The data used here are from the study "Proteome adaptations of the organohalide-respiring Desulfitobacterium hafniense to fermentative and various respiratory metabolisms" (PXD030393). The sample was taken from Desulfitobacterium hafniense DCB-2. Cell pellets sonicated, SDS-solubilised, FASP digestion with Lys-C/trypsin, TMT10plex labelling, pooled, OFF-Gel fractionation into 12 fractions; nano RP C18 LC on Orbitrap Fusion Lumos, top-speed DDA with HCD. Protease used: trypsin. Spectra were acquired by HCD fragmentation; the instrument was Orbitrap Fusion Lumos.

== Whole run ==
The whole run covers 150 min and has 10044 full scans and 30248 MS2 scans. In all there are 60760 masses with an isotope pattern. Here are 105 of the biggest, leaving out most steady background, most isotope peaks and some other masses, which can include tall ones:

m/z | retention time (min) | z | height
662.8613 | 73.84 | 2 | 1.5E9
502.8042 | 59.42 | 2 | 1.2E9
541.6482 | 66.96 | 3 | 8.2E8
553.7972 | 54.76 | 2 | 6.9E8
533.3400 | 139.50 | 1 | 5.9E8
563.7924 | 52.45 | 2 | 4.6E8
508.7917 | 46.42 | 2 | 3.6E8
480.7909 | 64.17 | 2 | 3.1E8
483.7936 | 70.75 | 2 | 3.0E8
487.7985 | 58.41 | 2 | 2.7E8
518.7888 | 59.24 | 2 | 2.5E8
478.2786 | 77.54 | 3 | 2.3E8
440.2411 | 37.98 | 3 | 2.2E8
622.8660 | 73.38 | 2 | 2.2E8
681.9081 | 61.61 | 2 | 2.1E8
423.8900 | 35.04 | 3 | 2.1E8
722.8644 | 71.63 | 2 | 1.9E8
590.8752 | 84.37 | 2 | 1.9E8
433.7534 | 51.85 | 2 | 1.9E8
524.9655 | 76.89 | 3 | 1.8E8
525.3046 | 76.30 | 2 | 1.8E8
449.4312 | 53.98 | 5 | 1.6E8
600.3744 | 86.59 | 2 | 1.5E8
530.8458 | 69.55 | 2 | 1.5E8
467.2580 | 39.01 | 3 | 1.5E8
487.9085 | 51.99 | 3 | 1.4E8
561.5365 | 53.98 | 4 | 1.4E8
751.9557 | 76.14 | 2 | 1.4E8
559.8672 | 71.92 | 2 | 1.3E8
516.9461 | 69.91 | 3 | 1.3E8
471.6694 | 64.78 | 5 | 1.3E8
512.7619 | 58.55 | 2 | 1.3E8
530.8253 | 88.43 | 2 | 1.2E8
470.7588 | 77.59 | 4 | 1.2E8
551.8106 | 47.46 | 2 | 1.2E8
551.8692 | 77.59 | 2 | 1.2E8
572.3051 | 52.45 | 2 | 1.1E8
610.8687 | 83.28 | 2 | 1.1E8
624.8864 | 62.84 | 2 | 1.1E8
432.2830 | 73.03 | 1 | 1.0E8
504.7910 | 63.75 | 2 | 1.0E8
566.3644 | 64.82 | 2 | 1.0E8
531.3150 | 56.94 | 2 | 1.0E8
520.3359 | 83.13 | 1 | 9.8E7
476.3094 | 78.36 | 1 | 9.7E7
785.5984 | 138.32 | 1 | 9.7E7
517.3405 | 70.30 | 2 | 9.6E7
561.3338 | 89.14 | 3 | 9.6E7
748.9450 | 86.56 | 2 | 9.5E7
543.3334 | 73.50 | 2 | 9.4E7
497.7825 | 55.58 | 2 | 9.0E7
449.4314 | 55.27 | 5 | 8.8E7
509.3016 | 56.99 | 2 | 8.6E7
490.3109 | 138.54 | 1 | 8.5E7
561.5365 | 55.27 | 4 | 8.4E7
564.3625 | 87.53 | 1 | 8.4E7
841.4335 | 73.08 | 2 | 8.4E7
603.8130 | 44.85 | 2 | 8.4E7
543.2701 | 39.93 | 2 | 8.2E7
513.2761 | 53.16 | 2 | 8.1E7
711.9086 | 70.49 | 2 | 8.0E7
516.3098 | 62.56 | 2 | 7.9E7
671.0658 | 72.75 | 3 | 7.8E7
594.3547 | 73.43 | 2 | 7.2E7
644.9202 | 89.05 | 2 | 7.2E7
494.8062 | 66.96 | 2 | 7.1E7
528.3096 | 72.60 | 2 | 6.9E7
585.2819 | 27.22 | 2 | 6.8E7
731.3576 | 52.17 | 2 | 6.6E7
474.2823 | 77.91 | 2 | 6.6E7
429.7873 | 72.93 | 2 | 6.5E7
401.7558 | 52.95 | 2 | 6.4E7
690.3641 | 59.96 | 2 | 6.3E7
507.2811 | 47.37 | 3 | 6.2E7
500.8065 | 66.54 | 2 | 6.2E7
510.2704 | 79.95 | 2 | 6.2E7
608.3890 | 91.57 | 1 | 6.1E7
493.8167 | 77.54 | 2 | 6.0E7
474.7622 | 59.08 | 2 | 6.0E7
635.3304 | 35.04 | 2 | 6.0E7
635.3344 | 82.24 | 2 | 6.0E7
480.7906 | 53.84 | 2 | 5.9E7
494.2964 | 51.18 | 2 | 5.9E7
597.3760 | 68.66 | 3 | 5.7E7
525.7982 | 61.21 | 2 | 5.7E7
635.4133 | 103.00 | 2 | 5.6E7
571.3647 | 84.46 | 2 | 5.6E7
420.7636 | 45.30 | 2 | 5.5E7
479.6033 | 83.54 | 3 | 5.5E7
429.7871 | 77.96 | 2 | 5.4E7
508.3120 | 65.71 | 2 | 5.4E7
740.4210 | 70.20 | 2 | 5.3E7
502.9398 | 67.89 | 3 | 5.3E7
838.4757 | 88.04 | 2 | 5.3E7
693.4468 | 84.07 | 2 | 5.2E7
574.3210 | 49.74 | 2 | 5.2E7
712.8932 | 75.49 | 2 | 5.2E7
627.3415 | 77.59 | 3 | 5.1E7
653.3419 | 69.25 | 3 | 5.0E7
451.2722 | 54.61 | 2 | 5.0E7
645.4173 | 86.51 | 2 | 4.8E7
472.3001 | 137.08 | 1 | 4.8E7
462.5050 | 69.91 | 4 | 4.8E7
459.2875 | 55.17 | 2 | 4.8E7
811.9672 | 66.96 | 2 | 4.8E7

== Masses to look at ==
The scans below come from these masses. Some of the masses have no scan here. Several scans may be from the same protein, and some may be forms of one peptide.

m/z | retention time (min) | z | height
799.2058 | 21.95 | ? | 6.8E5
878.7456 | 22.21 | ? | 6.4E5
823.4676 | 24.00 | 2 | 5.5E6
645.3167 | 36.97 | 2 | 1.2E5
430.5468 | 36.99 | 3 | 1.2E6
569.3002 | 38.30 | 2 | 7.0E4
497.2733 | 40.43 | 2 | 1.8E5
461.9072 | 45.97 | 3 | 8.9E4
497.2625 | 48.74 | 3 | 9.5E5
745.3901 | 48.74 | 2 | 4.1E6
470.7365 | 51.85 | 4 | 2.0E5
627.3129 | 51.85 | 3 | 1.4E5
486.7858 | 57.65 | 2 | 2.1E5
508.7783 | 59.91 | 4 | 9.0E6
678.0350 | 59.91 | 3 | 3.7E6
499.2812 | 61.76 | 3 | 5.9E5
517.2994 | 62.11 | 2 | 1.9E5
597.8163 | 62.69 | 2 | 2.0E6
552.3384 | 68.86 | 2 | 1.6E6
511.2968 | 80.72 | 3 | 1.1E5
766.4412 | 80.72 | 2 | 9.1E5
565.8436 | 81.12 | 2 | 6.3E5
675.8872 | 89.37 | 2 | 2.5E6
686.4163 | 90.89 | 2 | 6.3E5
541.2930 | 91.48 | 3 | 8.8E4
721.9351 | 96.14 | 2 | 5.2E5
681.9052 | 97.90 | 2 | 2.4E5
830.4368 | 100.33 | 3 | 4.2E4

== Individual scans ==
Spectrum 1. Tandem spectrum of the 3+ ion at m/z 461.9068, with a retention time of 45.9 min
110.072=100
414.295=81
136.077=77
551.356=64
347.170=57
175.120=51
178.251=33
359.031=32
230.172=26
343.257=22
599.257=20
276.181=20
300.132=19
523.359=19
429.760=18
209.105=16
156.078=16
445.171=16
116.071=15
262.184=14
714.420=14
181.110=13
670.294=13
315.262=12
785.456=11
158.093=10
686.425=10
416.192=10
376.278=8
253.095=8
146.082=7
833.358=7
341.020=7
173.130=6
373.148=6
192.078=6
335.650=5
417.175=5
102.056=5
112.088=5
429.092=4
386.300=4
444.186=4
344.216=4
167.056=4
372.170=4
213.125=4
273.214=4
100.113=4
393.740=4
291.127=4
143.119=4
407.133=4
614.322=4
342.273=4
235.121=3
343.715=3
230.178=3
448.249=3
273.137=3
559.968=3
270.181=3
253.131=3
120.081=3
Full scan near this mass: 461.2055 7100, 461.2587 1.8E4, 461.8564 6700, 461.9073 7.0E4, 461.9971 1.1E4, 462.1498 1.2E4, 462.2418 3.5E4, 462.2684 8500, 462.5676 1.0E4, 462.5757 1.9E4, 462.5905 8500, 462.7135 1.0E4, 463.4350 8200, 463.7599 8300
What each peak is:
- 175.120: y1
- 347.170: y3
- 599.257: y5
- 300.132: y5²⁺
- 670.294: y6
- 335.650: y6²⁺
- 833.358: y7
- 343.257: b1
- 414.295: b2
- 551.356: b3
- 276.181: b3²⁺
- 714.420: b4
- 785.456: b5
- 158.093: y1-NH3
- 444.186: y4-H2O
- 445.171: y4-NH3
- 291.127: y5-H2O²⁺
- 315.262: a1
- 386.300: a2
- 523.359: a3
- 686.425: a4
- 181.110: AH-CO internal
- 209.105: AH internal
- 253.095: HN[+0.9840] internal
- 372.170: AHY internal
- 110.072: H immonium
- 112.088: R-NH3 immonium
- 136.077: Y immonium
- 230.172: whole tag
Proposed sequence: [+229.1629]-IAHYAHN[+0.9840]GDR
Confidence: secure

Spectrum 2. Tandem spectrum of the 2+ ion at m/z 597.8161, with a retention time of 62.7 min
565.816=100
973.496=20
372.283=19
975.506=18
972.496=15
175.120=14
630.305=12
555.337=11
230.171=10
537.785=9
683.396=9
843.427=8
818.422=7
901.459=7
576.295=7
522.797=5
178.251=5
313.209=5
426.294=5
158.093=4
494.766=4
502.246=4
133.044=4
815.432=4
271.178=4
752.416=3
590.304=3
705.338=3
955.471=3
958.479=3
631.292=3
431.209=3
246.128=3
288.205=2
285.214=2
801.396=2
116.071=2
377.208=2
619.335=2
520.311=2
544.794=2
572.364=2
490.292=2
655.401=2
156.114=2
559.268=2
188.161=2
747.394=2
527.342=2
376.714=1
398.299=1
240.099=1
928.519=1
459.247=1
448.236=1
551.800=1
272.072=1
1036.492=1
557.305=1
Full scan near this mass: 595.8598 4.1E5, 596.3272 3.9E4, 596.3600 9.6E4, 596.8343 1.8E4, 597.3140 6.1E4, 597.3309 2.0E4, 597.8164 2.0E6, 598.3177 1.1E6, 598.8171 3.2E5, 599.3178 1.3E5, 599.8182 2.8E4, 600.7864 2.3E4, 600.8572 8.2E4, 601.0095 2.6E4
What each peak is:
- 175.120: y1
- 288.205: y2
- 448.236: y3
- 576.295: y4
- 705.338: y5
- 818.422: y6
- 377.208: b1
- 490.292: b2
- 619.335: b3
- 747.394: b4
- 158.093: y1-NH3
- 271.178: y2-NH3
- 431.209: y3-NH3
- 559.268: y4-NH3
- 801.396: y6-NH3
- 426.294: b2-CH4SO
- 555.337: b3-CH4SO
- 683.396: b4-CH4SO
- 843.427: b5-CH4SO
- 565.816: parent-CH4SO²⁺
- 133.044: C(cam) immonium
- 230.171: whole tag
Proposed sequence: [+229.1629]-M[+15.9949]IEQC[+57.0215]LR
Confidence: secure

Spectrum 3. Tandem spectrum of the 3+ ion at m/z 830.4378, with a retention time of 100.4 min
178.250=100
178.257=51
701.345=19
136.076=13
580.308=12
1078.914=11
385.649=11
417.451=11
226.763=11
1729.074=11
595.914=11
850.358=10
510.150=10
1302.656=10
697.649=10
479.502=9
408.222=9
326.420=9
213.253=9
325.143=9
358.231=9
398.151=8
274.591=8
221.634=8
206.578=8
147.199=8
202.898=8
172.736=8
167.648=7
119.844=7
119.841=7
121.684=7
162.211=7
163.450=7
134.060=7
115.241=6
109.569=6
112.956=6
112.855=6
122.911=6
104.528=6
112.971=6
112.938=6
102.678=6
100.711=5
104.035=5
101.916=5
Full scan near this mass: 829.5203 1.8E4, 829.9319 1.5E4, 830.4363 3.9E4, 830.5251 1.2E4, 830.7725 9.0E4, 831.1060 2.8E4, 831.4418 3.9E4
What each peak is: nothing assigned
Proposed sequence: no confident match

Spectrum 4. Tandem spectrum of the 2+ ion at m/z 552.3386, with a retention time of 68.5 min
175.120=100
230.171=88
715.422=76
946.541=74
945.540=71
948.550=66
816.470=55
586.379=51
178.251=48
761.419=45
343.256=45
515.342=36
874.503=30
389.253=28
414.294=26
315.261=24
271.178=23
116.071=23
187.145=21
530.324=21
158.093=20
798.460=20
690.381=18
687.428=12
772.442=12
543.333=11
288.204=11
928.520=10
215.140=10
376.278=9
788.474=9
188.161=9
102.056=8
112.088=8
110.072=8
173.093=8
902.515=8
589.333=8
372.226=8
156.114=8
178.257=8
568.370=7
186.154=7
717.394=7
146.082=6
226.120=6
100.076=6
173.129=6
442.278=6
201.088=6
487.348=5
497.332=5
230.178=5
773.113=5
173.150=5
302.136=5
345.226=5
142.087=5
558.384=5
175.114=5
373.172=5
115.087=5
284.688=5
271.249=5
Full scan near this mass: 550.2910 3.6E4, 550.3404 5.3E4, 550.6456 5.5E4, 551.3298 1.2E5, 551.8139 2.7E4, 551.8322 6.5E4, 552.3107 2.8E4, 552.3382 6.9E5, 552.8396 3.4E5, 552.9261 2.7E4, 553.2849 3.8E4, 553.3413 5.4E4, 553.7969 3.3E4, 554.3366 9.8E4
What each peak is:
- 175.120: y1
- 288.204: y2
- 389.253: y3
- 589.333: y5
- 690.381: y6
- 761.419: y7
- 343.256: b1
- 414.294: b2
- 515.342: b3
- 586.379: b4
- 715.422: b5
- 816.470: b6
- 158.093: y1-NH3
- 271.178: y2-NH3
- 372.226: y3-NH3
- 497.332: b3-H2O
- 568.370: b4-H2O
- 798.460: b6-H2O
- 315.261: a1
- 487.348: a3
- 558.384: a4
- 687.428: a5
- 788.474: a6
- 543.333: parent-H2O²⁺
- 173.093: AT internal
- 187.145: TI-CO internal
- 201.088: AE internal
- 215.140: TI internal
- 302.136: TAE internal
- 373.172: ATAE internal
- 102.056: E immonium
- 112.088: R-NH3 immonium
- 230.171: whole tag
Proposed sequence: [+229.1629]-LATAETIR
Confidence: secure

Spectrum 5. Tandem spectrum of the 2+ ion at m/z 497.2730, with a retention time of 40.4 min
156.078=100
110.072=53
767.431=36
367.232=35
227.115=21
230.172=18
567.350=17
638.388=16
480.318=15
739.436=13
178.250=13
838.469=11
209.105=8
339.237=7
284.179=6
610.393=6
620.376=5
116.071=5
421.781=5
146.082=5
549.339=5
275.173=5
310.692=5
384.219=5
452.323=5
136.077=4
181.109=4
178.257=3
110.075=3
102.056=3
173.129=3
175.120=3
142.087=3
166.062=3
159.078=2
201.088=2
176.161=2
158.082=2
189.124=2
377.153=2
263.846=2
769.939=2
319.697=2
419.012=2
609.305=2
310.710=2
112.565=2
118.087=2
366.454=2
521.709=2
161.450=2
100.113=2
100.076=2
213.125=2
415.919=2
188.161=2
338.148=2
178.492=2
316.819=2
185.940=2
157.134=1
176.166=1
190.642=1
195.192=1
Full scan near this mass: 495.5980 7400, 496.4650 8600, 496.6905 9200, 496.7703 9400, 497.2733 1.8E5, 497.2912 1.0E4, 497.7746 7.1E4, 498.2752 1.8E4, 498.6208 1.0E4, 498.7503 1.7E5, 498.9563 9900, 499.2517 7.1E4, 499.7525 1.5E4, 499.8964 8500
What each peak is:
- 156.078: y1
- 227.115: y2
- 367.232: b1
- 480.318: b2
- 567.350: b3
- 638.388: b4
- 319.697: b4²⁺
- 767.431: b5
- 384.219: b5²⁺
- 838.469: b6
- 209.105: y2-H2O
- 338.148: y3-H2O
- 609.305: y6-H2O
- 549.339: b3-H2O
- 620.376: b4-H2O
- 310.692: b4-H2O²⁺
- 339.237: a1
- 452.323: a2
- 610.393: a4
- 739.436: a5
- 159.078: SA internal
- 201.088: AE internal
- 102.056: E immonium
- 110.072: H immonium
- 230.172: whole tag
Proposed sequence: [+229.1629]-HISAEAH
Confidence: secure

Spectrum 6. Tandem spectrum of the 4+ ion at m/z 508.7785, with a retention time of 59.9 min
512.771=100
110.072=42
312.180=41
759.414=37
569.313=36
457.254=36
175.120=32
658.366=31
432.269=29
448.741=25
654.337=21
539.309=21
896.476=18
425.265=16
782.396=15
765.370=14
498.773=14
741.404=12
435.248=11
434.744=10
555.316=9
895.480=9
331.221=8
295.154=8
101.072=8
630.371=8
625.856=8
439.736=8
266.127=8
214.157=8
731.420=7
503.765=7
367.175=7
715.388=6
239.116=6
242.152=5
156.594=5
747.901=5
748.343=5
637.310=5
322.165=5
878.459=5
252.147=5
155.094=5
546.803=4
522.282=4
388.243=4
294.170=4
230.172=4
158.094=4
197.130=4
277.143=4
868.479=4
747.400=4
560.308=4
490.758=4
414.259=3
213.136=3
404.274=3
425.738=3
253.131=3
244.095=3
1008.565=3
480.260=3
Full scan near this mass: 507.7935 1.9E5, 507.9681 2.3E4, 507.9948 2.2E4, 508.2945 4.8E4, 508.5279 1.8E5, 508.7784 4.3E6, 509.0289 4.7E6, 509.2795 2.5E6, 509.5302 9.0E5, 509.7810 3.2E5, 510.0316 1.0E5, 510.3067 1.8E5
What each peak is:
- 175.120: y1
- 312.180: y2
- 156.594: y2²⁺
- 425.265: y3
- 213.136: y3²⁺
- 539.309: y4
- 654.337: y5
- 782.396: y6
- 895.480: y7
- 1008.565: y8
- 331.221: b1
- 432.269: b2
- 658.366: b4
- 759.414: b5
- 896.476: b6
- 448.741: b6²⁺
- 512.771: b7²⁺
- 569.313: b8²⁺
- 625.856: b9²⁺
- 747.400: b11²⁺
- 158.094: y1-NH3
- 294.170: y2-H2O
- 295.154: y2-NH3
- 522.282: y4-NH3
- 637.310: y5-NH3
- 765.370: y6-NH3
- 414.259: b2-H2O
- 741.404: b5-H2O
- 878.459: b6-H2O
- 439.736: b6-H2O²⁺
- 503.765: b7-H2O²⁺
- 560.308: b8-H2O²⁺
- 404.274: a2
- 630.371: a4
- 731.420: a5
- 868.479: a6
- 214.157: QI-CO internal
- 239.116: TH internal
- 242.152: QI internal
- 244.095: QD internal
- 266.127: HQ internal
- 367.175: THQ internal
- 480.260: THQI internal
- 101.072: Q immonium
- 110.072: H immonium
- 230.172: whole tag
- 747.901: b11²⁺+i
Proposed sequence: [+229.1629]-TTPETHQIIQDNIHR
Confidence: secure

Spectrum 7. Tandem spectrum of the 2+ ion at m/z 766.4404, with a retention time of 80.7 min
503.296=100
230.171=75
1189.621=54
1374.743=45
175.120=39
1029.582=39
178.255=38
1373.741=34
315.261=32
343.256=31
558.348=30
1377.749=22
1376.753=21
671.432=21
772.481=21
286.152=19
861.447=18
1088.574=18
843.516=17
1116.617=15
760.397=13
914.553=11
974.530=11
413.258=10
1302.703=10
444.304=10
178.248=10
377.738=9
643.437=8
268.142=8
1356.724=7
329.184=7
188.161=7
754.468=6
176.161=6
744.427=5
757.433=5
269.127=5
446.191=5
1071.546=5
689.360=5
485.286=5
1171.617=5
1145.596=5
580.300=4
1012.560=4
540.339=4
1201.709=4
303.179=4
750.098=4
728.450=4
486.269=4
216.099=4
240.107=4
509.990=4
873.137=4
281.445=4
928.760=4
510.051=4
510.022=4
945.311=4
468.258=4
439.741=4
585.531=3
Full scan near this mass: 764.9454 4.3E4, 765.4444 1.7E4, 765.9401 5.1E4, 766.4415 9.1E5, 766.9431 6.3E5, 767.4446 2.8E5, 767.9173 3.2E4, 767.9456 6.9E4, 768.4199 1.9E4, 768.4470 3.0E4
What each peak is:
- 175.120: y1
- 303.179: y2
- 503.296: y4
- 689.360: y6
- 760.397: y7
- 861.447: y8
- 974.530: y9
- 1088.574: y10
- 1189.621: y11
- 343.256: b1
- 444.304: b2
- 558.348: b3
- 671.432: b4
- 772.481: b5
- 843.516: b6
- 914.553: b7
- 1029.582: b8
- 1116.617: b9
- 286.152: y2-NH3
- 485.286: y4-H2O
- 486.269: y4-NH3
- 1071.546: y10-NH3
- 1171.617: y11-H2O
- 540.339: b3-H2O
- 754.468: b5-H2O
- 1012.560: b8-NH3
- 315.261: a1
- 643.437: a4
- 757.433: parent-H2O²⁺
- 216.099: TN internal
- 329.184: TNL internal
- 230.171: whole tag
Proposed sequence: [+229.1629]-ITNLTAADSIQR
Confidence: secure

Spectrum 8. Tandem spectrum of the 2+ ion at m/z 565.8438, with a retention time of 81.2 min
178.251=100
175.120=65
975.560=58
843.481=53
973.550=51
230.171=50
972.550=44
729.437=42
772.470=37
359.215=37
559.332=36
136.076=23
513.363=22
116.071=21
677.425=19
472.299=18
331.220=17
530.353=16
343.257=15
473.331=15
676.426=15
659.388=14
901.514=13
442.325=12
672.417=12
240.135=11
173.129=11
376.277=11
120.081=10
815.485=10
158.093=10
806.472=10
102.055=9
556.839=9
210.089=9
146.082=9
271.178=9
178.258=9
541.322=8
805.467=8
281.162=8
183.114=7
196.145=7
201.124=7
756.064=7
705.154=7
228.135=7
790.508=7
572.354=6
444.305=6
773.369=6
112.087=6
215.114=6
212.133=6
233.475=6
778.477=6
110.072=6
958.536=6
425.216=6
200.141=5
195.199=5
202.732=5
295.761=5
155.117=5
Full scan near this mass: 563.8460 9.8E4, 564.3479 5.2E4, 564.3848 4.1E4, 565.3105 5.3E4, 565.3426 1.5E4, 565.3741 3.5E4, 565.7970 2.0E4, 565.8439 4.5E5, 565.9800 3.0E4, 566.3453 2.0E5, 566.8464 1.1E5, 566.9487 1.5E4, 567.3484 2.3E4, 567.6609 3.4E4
What each peak is:
- 175.120: y1
- 572.354: y5
- 659.388: y6
- 772.470: y7
- 359.215: b1
- 472.299: b2
- 559.332: b3
- 672.417: b4
- 729.437: b5
- 843.481: b6
- 158.093: y1-NH3
- 271.178: y2-NH3
- 541.322: b3-H2O
- 331.220: a1
- 444.305: a2
- 815.485: a6
- 556.839: parent-H2O²⁺
- 102.055: E immonium
- 112.087: R-NH3 immonium
- 230.171: whole tag
Proposed sequence: [+229.1629]-EISLGNIR
Confidence: secure

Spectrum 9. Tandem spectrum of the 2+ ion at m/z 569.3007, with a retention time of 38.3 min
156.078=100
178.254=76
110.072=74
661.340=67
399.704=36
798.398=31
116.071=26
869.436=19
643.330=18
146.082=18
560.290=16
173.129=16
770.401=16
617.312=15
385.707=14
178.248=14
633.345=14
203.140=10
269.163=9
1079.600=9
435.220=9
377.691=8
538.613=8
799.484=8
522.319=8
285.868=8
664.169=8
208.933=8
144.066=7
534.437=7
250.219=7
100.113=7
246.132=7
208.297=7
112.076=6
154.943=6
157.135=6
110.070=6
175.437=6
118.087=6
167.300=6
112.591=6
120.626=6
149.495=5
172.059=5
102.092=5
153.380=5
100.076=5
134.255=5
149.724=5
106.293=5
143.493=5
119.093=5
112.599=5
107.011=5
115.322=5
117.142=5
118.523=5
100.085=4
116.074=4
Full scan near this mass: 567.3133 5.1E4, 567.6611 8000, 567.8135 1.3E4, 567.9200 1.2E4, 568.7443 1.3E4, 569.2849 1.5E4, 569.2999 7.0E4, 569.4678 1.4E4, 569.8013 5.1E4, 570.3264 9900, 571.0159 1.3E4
What each peak is:
- 156.078: y1
- 269.163: y2
- 560.290: b3
- 661.340: b4
- 798.398: b5
- 399.704: b5²⁺
- 869.436: b6
- 435.220: b6²⁺
- 643.330: b4-H2O
- 633.345: a4
- 770.401: a5
- 110.072: H immonium
Proposed sequence: [+229.1629]-ENSTHALH
Confidence: probable

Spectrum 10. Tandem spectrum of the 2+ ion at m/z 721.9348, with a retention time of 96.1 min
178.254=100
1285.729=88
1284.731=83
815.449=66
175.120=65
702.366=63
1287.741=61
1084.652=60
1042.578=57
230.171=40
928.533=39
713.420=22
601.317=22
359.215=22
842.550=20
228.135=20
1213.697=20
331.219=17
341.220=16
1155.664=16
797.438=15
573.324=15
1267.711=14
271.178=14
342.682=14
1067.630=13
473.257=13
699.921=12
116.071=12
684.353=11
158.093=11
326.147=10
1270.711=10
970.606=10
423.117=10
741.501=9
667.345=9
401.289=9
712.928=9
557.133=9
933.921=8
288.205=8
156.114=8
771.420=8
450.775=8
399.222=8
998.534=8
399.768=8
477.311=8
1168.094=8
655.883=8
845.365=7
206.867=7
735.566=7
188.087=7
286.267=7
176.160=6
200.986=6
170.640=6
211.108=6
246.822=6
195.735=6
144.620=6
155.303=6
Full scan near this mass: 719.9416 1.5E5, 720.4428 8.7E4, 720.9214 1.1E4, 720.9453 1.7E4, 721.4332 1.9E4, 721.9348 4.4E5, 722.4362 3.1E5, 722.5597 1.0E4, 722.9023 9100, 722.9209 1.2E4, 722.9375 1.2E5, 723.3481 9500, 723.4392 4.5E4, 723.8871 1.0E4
What each peak is:
- 175.120: y1
- 288.205: y2
- 401.289: y3
- 741.501: y6
- 842.550: y7
- 970.606: y8
- 1084.652: y9
- 359.215: b1
- 473.257: b2
- 601.317: b3
- 702.366: b4
- 815.449: b5
- 928.533: b6
- 1042.578: b7
- 1155.664: b8
- 158.093: y1-NH3
- 271.178: y2-NH3
- 1067.630: y9-NH3
- 684.353: b4-H2O
- 797.438: b5-H2O
- 331.219: a1
- 573.324: a3
- 712.928: parent-H2O²⁺
- 713.420: parent-NH3²⁺
- 228.135: IN internal
- 341.220: LIN internal
- 230.171: whole tag
Proposed sequence: [+229.1629]-ENQTLINILR
Confidence: secure

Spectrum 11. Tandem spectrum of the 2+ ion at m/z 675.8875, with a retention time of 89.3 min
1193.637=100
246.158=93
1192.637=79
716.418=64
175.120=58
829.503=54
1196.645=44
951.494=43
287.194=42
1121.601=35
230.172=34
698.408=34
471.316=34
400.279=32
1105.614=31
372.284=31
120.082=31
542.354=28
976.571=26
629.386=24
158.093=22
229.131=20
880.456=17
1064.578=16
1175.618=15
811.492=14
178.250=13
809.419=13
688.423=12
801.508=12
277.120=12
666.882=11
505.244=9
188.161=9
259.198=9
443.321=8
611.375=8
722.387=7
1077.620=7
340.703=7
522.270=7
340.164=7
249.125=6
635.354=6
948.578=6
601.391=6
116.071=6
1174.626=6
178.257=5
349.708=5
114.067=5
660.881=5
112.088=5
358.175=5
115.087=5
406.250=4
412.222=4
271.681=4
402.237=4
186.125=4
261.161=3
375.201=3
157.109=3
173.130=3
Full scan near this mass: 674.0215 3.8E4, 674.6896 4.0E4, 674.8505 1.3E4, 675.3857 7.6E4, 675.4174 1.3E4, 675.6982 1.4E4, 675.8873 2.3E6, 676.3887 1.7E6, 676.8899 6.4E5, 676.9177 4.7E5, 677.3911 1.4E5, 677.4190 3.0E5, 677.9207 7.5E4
What each peak is:
- 175.120: y1
- 246.158: y2
- 375.201: y3
- 522.270: y4
- 635.354: y5
- 722.387: y6
- 809.419: y7
- 880.456: y8
- 951.494: y9
- 1064.578: y10
- 287.194: b1
- 400.279: b2
- 471.316: b3
- 542.354: b4
- 629.386: b5
- 716.418: b6
- 829.503: b7
- 976.571: b8
- 1105.614: b9
- 157.109: y1-H2O
- 158.093: y1-NH3
- 229.131: y2-NH3
- 358.175: y3-NH3
- 505.244: y4-NH3
- 611.375: b5-H2O
- 698.408: b6-H2O
- 811.492: b7-H2O
- 259.198: a1
- 372.284: a2
- 443.321: a3
- 601.391: a5
- 688.423: a6
- 801.508: a7
- 948.578: a8
- 1077.620: a9
- 666.882: parent-H2O²⁺
- 249.125: FE-CO internal
- 261.161: LF internal
- 277.120: FE internal
- 112.088: R-NH3 immonium
- 120.082: F immonium
- 230.172: whole tag
Proposed sequence: [+229.1629]-GIAASSLFEAR
Confidence: secure

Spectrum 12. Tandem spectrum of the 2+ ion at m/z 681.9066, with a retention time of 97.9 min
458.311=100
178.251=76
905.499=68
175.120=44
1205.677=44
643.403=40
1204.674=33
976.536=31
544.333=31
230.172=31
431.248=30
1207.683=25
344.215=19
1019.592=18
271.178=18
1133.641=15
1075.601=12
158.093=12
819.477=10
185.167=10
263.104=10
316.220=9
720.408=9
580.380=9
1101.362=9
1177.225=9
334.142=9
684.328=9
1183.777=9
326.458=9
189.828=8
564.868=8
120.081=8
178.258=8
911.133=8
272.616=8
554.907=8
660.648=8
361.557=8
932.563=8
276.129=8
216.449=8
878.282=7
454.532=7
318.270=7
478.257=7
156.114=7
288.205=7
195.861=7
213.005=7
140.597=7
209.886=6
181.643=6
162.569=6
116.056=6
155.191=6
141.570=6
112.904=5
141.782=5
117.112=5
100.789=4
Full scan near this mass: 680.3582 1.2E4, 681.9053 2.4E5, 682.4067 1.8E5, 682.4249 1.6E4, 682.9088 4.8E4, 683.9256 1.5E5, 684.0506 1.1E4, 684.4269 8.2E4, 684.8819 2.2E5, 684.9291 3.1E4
What each peak is:
- 175.120: y1
- 288.205: y2
- 458.311: y4
- 720.408: y6
- 819.477: y7
- 932.563: y8
- 1019.592: y9
- 344.215: b1
- 431.248: b2
- 544.333: b3
- 643.403: b4
- 905.499: b6
- 976.536: b7
- 1075.601: b8
- 158.093: y1-NH3
- 271.178: y2-NH3
- 316.220: a1
- 263.104: FD internal
- 334.142: FDA internal
- 120.081: F immonium
- 230.172: whole tag
Proposed sequence: [+229.1629]-NSLVFDAVIR
Confidence: secure

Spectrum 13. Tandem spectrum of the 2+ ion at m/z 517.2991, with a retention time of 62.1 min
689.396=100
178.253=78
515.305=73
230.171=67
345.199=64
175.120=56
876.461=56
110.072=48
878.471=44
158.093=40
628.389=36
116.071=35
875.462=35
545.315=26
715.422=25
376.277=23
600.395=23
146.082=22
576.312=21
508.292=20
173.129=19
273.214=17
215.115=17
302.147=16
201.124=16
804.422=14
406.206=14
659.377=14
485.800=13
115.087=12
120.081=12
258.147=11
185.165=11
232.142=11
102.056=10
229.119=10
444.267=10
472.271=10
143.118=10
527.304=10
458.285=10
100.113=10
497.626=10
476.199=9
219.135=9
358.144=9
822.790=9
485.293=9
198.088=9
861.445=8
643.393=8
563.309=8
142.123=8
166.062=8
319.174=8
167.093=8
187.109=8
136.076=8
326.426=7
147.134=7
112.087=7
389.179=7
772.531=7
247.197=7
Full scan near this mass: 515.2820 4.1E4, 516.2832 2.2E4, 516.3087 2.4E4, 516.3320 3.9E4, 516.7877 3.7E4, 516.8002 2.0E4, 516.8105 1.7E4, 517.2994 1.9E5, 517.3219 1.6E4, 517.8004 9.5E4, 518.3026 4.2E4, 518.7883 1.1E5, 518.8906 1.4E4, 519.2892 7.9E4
What each peak is:
- 175.120: y1
- 232.142: y2
- 319.174: y3
- 406.206: y4
- 576.312: y6
- 689.396: y7
- 345.199: b1
- 458.285: b2
- 515.305: b3
- 628.389: b4
- 715.422: b5
- 158.093: y1-NH3
- 215.115: y2-NH3
- 302.147: y3-NH3
- 389.179: y4-NH3
- 600.395: a4
- 508.292: parent-H2O²⁺
- 258.147: GIS internal
- 112.087: R-NH3 immonium
- 230.171: whole tag
Proposed sequence: [+229.1629]-DIGISSGR
Confidence: secure

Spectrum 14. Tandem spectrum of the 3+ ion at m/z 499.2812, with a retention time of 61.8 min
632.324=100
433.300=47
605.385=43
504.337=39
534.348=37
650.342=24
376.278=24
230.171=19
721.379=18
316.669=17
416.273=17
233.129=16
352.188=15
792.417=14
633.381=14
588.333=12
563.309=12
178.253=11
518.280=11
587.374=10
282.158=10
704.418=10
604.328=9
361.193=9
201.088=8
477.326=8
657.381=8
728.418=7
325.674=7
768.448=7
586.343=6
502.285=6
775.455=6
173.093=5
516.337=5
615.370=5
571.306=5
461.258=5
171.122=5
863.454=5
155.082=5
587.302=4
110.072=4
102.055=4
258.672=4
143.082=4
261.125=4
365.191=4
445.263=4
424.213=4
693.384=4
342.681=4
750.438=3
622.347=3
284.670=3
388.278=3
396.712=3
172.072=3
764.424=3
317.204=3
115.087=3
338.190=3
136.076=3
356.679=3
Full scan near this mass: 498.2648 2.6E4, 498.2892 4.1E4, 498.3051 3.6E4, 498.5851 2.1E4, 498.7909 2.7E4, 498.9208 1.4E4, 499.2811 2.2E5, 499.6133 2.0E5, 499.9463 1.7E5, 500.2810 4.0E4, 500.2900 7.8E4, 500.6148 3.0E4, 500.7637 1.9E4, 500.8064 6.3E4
What each peak is:
- 376.278: y1
- 433.300: y2
- 504.337: y3
- 633.381: y4
- 704.418: y5
- 775.455: y6
- 317.204: b1
- 416.273: b2
- 563.309: b3
- 650.342: b4
- 721.379: b5
- 792.417: b6
- 863.454: b7
- 615.370: y4-H2O
- 586.343: b4-CH4SO
- 657.381: b5-CH4SO
- 728.418: b6-CH4SO
- 388.278: a2
- 622.347: a4
- 693.384: a5
- 764.424: a6
- 115.087: AA-CO internal
- 143.082: AA internal
- 173.093: AE-CO internal
- 201.088: AE internal
- 102.055: E immonium
- 230.171: whole tag
Proposed sequence: [+229.1629]-SVM[+15.9949]SAAAEAGK[+229.1629]
Confidence: secure

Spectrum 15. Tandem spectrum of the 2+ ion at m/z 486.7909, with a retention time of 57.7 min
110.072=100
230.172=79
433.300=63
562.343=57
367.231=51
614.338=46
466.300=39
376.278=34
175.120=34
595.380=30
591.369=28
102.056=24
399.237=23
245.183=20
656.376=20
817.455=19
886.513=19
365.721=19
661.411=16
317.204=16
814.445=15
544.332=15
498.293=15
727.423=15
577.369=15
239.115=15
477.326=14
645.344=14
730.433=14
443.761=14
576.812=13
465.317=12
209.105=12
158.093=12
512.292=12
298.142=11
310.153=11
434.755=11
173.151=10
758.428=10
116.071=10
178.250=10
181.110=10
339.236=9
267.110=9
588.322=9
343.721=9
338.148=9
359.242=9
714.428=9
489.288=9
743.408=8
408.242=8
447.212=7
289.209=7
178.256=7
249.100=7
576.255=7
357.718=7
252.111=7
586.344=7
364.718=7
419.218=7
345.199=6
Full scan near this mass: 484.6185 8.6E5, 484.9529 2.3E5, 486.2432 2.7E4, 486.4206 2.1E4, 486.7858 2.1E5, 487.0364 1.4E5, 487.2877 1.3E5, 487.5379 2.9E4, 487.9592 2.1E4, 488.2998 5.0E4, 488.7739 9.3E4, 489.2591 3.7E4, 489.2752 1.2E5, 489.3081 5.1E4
What each peak is:
- 175.120: y1
- 359.242: y3
- 656.376: y6
- 317.204: b1
- 614.338: b4
- 727.423: b5
- 158.093: y1-NH3
- 289.209: a1
- 586.344: a4
- 102.056: E immonium
- 230.172: whole tag
Proposed sequence: [+229.1629]-SPAELAR
Confidence: favoured

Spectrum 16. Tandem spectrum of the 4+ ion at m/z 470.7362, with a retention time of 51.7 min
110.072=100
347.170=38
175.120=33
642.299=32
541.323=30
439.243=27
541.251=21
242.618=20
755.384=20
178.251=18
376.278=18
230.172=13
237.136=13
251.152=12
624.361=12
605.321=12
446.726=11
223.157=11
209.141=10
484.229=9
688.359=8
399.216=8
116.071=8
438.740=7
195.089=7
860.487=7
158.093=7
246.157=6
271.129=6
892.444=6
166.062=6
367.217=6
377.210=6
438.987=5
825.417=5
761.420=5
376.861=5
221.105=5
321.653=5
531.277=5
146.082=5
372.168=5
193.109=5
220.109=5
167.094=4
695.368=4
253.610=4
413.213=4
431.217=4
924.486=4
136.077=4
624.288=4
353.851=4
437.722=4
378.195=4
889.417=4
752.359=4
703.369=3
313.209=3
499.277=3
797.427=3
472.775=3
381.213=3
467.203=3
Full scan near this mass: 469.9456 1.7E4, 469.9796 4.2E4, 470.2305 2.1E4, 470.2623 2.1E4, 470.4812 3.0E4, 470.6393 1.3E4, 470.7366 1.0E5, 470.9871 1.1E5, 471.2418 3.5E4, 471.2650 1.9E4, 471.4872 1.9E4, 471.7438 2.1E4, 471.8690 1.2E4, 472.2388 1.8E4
What each peak is:
- 175.120: y1
- 347.170: y3
- 484.229: y4
- 242.618: y4²⁺
- 541.251: y5
- 271.129: y5²⁺
- 642.299: y6
- 321.653: y6²⁺
- 755.384: y7
- 378.195: y7²⁺
- 892.444: y8
- 446.726: y8²⁺
- 376.861: y10³⁺
- 377.210: b1
- 605.321: b3
- 752.359: b4
- 889.417: b5
- 158.093: y1-NH3
- 467.203: y4-NH3
- 624.288: y6-H2O
- 437.722: y8-H2O²⁺
- 541.323: b3-CH4SO
- 688.359: b4-CH4SO
- 825.417: b5-CH4SO
- 924.486: b6-CH4SO
- 167.094: GH-CO internal
- 195.089: GH internal
- 209.141: HV-CO internal
- 223.157: HL-CO internal
- 237.136: HV internal
- 251.152: HL internal
- 110.072: H immonium
- 230.172: whole tag
Proposed sequence: [+229.1629]-M[+15.9949]LDM[+15.9949]HVHLTGHGDR
Confidence: secure

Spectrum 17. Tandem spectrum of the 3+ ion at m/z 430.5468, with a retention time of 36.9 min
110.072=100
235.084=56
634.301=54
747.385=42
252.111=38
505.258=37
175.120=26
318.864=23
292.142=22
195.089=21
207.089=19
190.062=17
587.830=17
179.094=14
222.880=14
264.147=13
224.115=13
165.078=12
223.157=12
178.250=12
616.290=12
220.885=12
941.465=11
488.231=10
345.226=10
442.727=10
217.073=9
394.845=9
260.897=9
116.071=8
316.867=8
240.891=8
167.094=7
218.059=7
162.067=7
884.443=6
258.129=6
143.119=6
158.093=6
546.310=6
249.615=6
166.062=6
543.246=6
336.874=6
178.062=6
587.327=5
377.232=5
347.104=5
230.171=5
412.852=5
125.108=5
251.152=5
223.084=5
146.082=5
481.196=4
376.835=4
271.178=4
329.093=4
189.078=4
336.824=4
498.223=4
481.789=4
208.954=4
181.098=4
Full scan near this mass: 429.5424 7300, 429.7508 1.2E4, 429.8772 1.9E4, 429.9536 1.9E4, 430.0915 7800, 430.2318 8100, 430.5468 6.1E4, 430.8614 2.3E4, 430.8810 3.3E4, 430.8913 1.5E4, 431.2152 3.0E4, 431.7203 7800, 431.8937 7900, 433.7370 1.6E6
What each peak is:
- 175.120: y1
- 345.226: y3
- 505.258: y4
- 634.301: y5
- 747.385: y6
- 884.443: y7
- 442.727: y7²⁺
- 941.465: y8
- 252.111: b2
- 543.246: b5
- 158.093: y1-NH3
- 271.178: y2-NH3
- 488.231: y4-NH3
- 616.290: y5-H2O
- 235.084: b2-NH3
- 224.115: a2
- 167.094: GH-CO internal
- 195.089: GH internal
- 218.059: C[+57.0215]G internal
- 223.157: HI-CO internal
- 251.152: HI internal
- 292.142: HPG internal
- 329.093: EC[+57.0215]G-H2O internal
- 347.104: EC[+57.0215]G internal
- 110.072: H immonium
Proposed sequence: NHPGHIEC[+57.0215]GIR
Confidence: secure

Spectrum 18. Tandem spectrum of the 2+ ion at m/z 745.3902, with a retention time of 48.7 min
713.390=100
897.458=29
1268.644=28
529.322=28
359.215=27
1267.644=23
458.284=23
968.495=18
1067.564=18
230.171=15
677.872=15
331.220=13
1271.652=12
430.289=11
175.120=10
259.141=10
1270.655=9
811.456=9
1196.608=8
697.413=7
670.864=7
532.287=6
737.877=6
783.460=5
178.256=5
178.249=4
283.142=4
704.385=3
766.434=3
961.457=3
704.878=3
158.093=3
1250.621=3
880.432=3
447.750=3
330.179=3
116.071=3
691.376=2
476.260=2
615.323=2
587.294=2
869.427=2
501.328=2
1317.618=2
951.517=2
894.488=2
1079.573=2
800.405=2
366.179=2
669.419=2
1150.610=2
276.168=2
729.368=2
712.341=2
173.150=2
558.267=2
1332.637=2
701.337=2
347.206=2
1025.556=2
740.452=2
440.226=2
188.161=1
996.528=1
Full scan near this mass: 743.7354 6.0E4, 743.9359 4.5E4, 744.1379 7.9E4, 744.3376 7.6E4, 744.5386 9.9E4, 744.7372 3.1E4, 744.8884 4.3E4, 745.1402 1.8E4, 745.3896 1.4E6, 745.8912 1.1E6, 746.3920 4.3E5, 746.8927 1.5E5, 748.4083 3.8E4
What each peak is:
- 175.120: y1
- 276.168: y2
- 347.206: y3
- 532.287: y5
- 961.457: y9
- 359.215: b1
- 458.284: b2
- 529.322: b3
- 697.413: b5
- 811.456: b6
- 158.093: y1-NH3
- 259.141: y2-NH3
- 330.179: y3-NH3
- 615.323: y6-CH4SO
- 729.368: y7-CH4SO
- 800.405: y8-CH4SO
- 897.458: y9-CH4SO
- 968.495: y10-CH4SO
- 1067.564: y11-CH4SO
- 894.488: b7-CH4SO
- 951.517: b8-CH4SO
- 1079.573: b9-CH4SO
- 1150.610: b10-CH4SO
- 1196.608: b10-H2O
- 331.220: a1
- 430.289: a2
- 501.328: a3
- 669.419: a5
- 783.460: a6
- 713.390: parent-CH4SO²⁺
- 283.142: PAN internal
- 230.171: whole tag
Proposed sequence: [+229.1629]-EVAPANM[+15.9949]GQATR
Confidence: secure

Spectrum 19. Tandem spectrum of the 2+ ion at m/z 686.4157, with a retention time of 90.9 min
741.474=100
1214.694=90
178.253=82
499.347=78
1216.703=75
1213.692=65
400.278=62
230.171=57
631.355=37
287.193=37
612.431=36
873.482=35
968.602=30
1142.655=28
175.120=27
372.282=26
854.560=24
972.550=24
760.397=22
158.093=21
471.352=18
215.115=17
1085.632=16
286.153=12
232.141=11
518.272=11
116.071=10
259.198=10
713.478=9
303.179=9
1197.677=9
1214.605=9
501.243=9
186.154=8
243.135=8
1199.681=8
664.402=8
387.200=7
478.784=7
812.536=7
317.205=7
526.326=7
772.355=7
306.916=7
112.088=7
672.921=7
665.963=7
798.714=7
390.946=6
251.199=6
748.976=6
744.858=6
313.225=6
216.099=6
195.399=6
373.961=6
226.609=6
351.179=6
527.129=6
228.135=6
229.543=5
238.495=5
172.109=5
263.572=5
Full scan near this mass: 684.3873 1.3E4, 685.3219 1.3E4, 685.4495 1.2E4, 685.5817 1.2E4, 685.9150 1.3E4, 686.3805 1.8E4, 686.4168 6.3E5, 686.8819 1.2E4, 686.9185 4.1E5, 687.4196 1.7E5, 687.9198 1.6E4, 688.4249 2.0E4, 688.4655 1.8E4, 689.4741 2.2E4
What each peak is:
- 175.120: y1
- 232.141: y2
- 303.179: y3
- 518.272: y5
- 631.355: y6
- 760.397: y7
- 873.482: y8
- 972.550: y9
- 1085.632: y10
- 287.193: b1
- 400.278: b2
- 499.347: b3
- 612.431: b4
- 741.474: b5
- 854.560: b6
- 968.602: b7
- 158.093: y1-NH3
- 215.115: y2-NH3
- 286.153: y3-NH3
- 387.200: y4-NH3
- 501.243: y5-NH3
- 259.198: a1
- 372.282: a2
- 471.352: a3
- 713.478: a5
- 216.099: NT internal
- 228.135: LN internal
- 243.135: IE internal
- 112.088: R-NH3 immonium
- 230.171: whole tag
Proposed sequence: [+229.1629]-GLVIELNTAGR
Confidence: secure

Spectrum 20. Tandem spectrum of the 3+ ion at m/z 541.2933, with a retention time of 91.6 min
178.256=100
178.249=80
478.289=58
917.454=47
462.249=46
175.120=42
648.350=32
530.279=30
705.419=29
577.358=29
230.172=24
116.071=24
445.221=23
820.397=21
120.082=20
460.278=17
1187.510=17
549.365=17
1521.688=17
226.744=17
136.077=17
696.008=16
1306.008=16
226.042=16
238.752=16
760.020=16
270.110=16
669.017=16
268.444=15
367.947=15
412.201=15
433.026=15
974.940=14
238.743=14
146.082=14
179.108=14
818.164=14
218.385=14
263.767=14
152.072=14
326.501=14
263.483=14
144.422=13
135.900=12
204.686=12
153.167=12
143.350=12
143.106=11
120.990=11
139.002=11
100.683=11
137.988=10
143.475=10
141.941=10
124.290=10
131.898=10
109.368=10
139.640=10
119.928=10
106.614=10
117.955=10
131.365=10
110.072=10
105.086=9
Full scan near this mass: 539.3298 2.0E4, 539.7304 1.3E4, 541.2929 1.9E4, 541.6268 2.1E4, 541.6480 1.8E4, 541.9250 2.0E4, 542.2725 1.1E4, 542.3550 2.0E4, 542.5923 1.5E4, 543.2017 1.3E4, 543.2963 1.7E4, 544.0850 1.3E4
What each peak is:
- 175.120: y1
- 462.249: y3
- 648.350: y5
- 820.397: y7
- 917.454: y8
- 478.289: b2
- 577.358: b3
- 705.419: b4
- 445.221: y3-NH3
- 460.278: b2-H2O
- 549.365: a3
- 270.110: PGD internal
- 120.082: F immonium
- 230.172: whole tag
Proposed sequence: [+229.1629]-FTVQPGDSVPW[+3.9949]R
Confidence: probable

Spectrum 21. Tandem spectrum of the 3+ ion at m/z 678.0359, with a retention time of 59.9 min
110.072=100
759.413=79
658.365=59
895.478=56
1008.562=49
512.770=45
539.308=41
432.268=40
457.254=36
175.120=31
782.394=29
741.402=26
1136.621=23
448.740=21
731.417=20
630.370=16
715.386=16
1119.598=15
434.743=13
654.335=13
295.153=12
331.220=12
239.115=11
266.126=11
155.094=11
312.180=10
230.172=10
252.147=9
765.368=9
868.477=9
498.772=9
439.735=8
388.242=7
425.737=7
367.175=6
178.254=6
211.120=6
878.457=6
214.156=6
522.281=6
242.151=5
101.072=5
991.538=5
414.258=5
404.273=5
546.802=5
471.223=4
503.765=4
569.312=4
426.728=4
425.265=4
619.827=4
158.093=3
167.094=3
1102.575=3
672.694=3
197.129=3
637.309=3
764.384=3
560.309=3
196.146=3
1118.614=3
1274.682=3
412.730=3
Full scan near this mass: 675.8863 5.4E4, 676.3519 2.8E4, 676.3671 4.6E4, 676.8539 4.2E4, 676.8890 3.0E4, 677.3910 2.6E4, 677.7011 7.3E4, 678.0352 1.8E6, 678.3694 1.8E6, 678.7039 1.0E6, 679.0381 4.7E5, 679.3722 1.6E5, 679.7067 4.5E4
Same neutral mass as scan 6, in a different charge state and at about the same time. Shared peaks include scan 6's y1, y2, y3, y4, y5, y6, y7 and y8.
What each peak is:
- 175.120: y1
- 312.180: y2
- 425.265: y3
- 539.308: y4
- 654.335: y5
- 782.394: y6
- 895.478: y7
- 1008.562: y8
- 1136.621: y9
- 331.220: b1
- 432.268: b2
- 658.365: b4
- 759.413: b5
- 448.740: b6²⁺
- 512.770: b7²⁺
- 569.312: b8²⁺
- 158.093: y1-NH3
- 295.153: y2-NH3
- 522.281: y4-NH3
- 637.309: y5-NH3
- 764.384: y6-H2O
- 765.368: y6-NH3
- 991.538: y8-NH3
- 1118.614: y9-H2O
- 414.258: b2-H2O
- 741.402: b5-H2O
- 878.457: b6-H2O
- 439.735: b6-H2O²⁺
- 503.765: b7-H2O²⁺
- 1119.598: b8-H2O
- 560.309: b8-H2O²⁺
- 404.273: a2
- 630.370: a4
- 731.417: a5
- 211.120: TH-CO internal
- 214.156: QI-CO internal
- 239.115: TH internal
- 242.151: QI internal
- 266.126: HQ internal
- 367.175: THQ internal
- 471.223: IQDN internal
- 101.072: Q immonium
- 110.072: H immonium
- 230.172: whole tag
Proposed sequence: [+229.1629]-TTPETHQIIQDNIHR
Confidence: secure

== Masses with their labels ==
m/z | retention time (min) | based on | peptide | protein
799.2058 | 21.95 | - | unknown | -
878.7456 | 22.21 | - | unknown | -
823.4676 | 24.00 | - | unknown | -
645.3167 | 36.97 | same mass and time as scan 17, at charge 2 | NHPGHIEC[+57.0215]GIR | Carboxynorspermidine decarboxylase (B8FP81)
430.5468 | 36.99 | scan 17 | NHPGHIEC[+57.0215]GIR | Carboxynorspermidine decarboxylase (B8FP81)
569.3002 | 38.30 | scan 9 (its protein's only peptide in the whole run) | [+229.1629]-ENSTHALH | Recombinase RmuC (B8G1J7) (rests on one peptide)
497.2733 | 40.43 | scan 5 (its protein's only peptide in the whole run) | [+229.1629]-HISAEAH | Glycyl-radical enzyme activating protein family (B8G189) (rests on one peptide)
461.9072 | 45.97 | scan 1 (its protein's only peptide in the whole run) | [+229.1629]-IAHYAHN[+0.9840]GDR | Molybdopterin oxidoreductase (B8FW62) (rests on one peptide)
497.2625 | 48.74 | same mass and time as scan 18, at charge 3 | [+229.1629]-EVAPANM[+15.9949]GQATR | mnmG
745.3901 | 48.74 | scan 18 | [+229.1629]-EVAPANM[+15.9949]GQATR | mnmG
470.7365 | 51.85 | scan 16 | [+229.1629]-M[+15.9949]LDM[+15.9949]HVHLTGHGDR | Histidinol-phosphatase (B8FT79)
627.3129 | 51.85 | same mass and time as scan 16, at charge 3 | [+229.1629]-M[+15.9949]LDM[+15.9949]HVHLTGHGDR | Histidinol-phosphatase (B8FT79)
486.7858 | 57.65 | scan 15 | [+229.1629]-SPAELAR (uncertain) | Pyruvate phosphate dikinase PEP/pyruvate-binding (B8G2G2), if the peptide is right
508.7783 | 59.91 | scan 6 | [+229.1629]-TTPETHQIIQDNIHR | mnmG
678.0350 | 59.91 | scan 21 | [+229.1629]-TTPETHQIIQDNIHR | mnmG
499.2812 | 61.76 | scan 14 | [+229.1629]-SVM[+15.9949]SAAAEAGK[+229.1629] | Basic membrane lipoprotein (B8FSS9)
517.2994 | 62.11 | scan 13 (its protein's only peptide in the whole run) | [+229.1629]-DIGISSGR | Glycine cleavage T protein (Aminomethyl transferase) (B8G0W8) (rests on one peptide)
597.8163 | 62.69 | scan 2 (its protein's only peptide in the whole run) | [+229.1629]-M[+15.9949]IEQC[+57.0215]LR | Phage shock protein A, PspA (B8G037) (rests on one peptide)
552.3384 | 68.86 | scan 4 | [+229.1629]-LATAETIR | Histidinol-phosphatase (B8FT79)
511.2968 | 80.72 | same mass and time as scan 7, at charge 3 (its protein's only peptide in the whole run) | [+229.1629]-ITNLTAADSIQR | Acetolactate synthase small subunit (B8FQU6) (rests on one peptide)
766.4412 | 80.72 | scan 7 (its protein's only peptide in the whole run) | [+229.1629]-ITNLTAADSIQR | Acetolactate synthase small subunit (B8FQU6) (rests on one peptide)
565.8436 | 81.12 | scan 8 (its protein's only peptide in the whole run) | [+229.1629]-EISLGNIR | CRISPR-associated exonuclease Cas4 (B8FSF9) (rests on one peptide)
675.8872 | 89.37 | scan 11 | [+229.1629]-GIAASSLFEAR | Carboxynorspermidine decarboxylase (B8FP81)
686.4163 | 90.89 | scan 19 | [+229.1629]-GLVIELNTAGR | Histidinol-phosphatase (B8FT79)
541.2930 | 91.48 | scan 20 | [+229.1629]-FTVQPGDSVPW[+3.9949]R | mnmG
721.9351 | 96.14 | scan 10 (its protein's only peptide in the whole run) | [+229.1629]-ENQTLINILR | Transcriptional regulator, ArsR family (B8G166) (rests on one peptide)
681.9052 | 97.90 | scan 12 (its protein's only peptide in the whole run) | [+229.1629]-NSLVFDAVIR | DUF86 domain-containing protein (B8FQF9) (rests on one peptide)
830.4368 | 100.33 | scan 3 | unknown | -

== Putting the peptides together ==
- Scans 4, 16 and 19: 3 peptides of Histidinol-phosphatase (Dhaf_4086, B8FT79). These scans cover residues 1-22 and 174-184 of its 252 residues.
- Scans 6, 18, 20 and 21: 3 peptides of tRNA uridine 5-carboxymethylaminomethyl modification enzyme MnmG (mnmG, B8G0L2). These scans cover residues 216-227, 253-267 and 598-609 of its 637 residues.
- Scans 11 and 17: 2 peptides of Carboxynorspermidine decarboxylase (Dhaf_1556, B8FP81). These scans cover residues 58-68 and 117-127 of its 376 residues.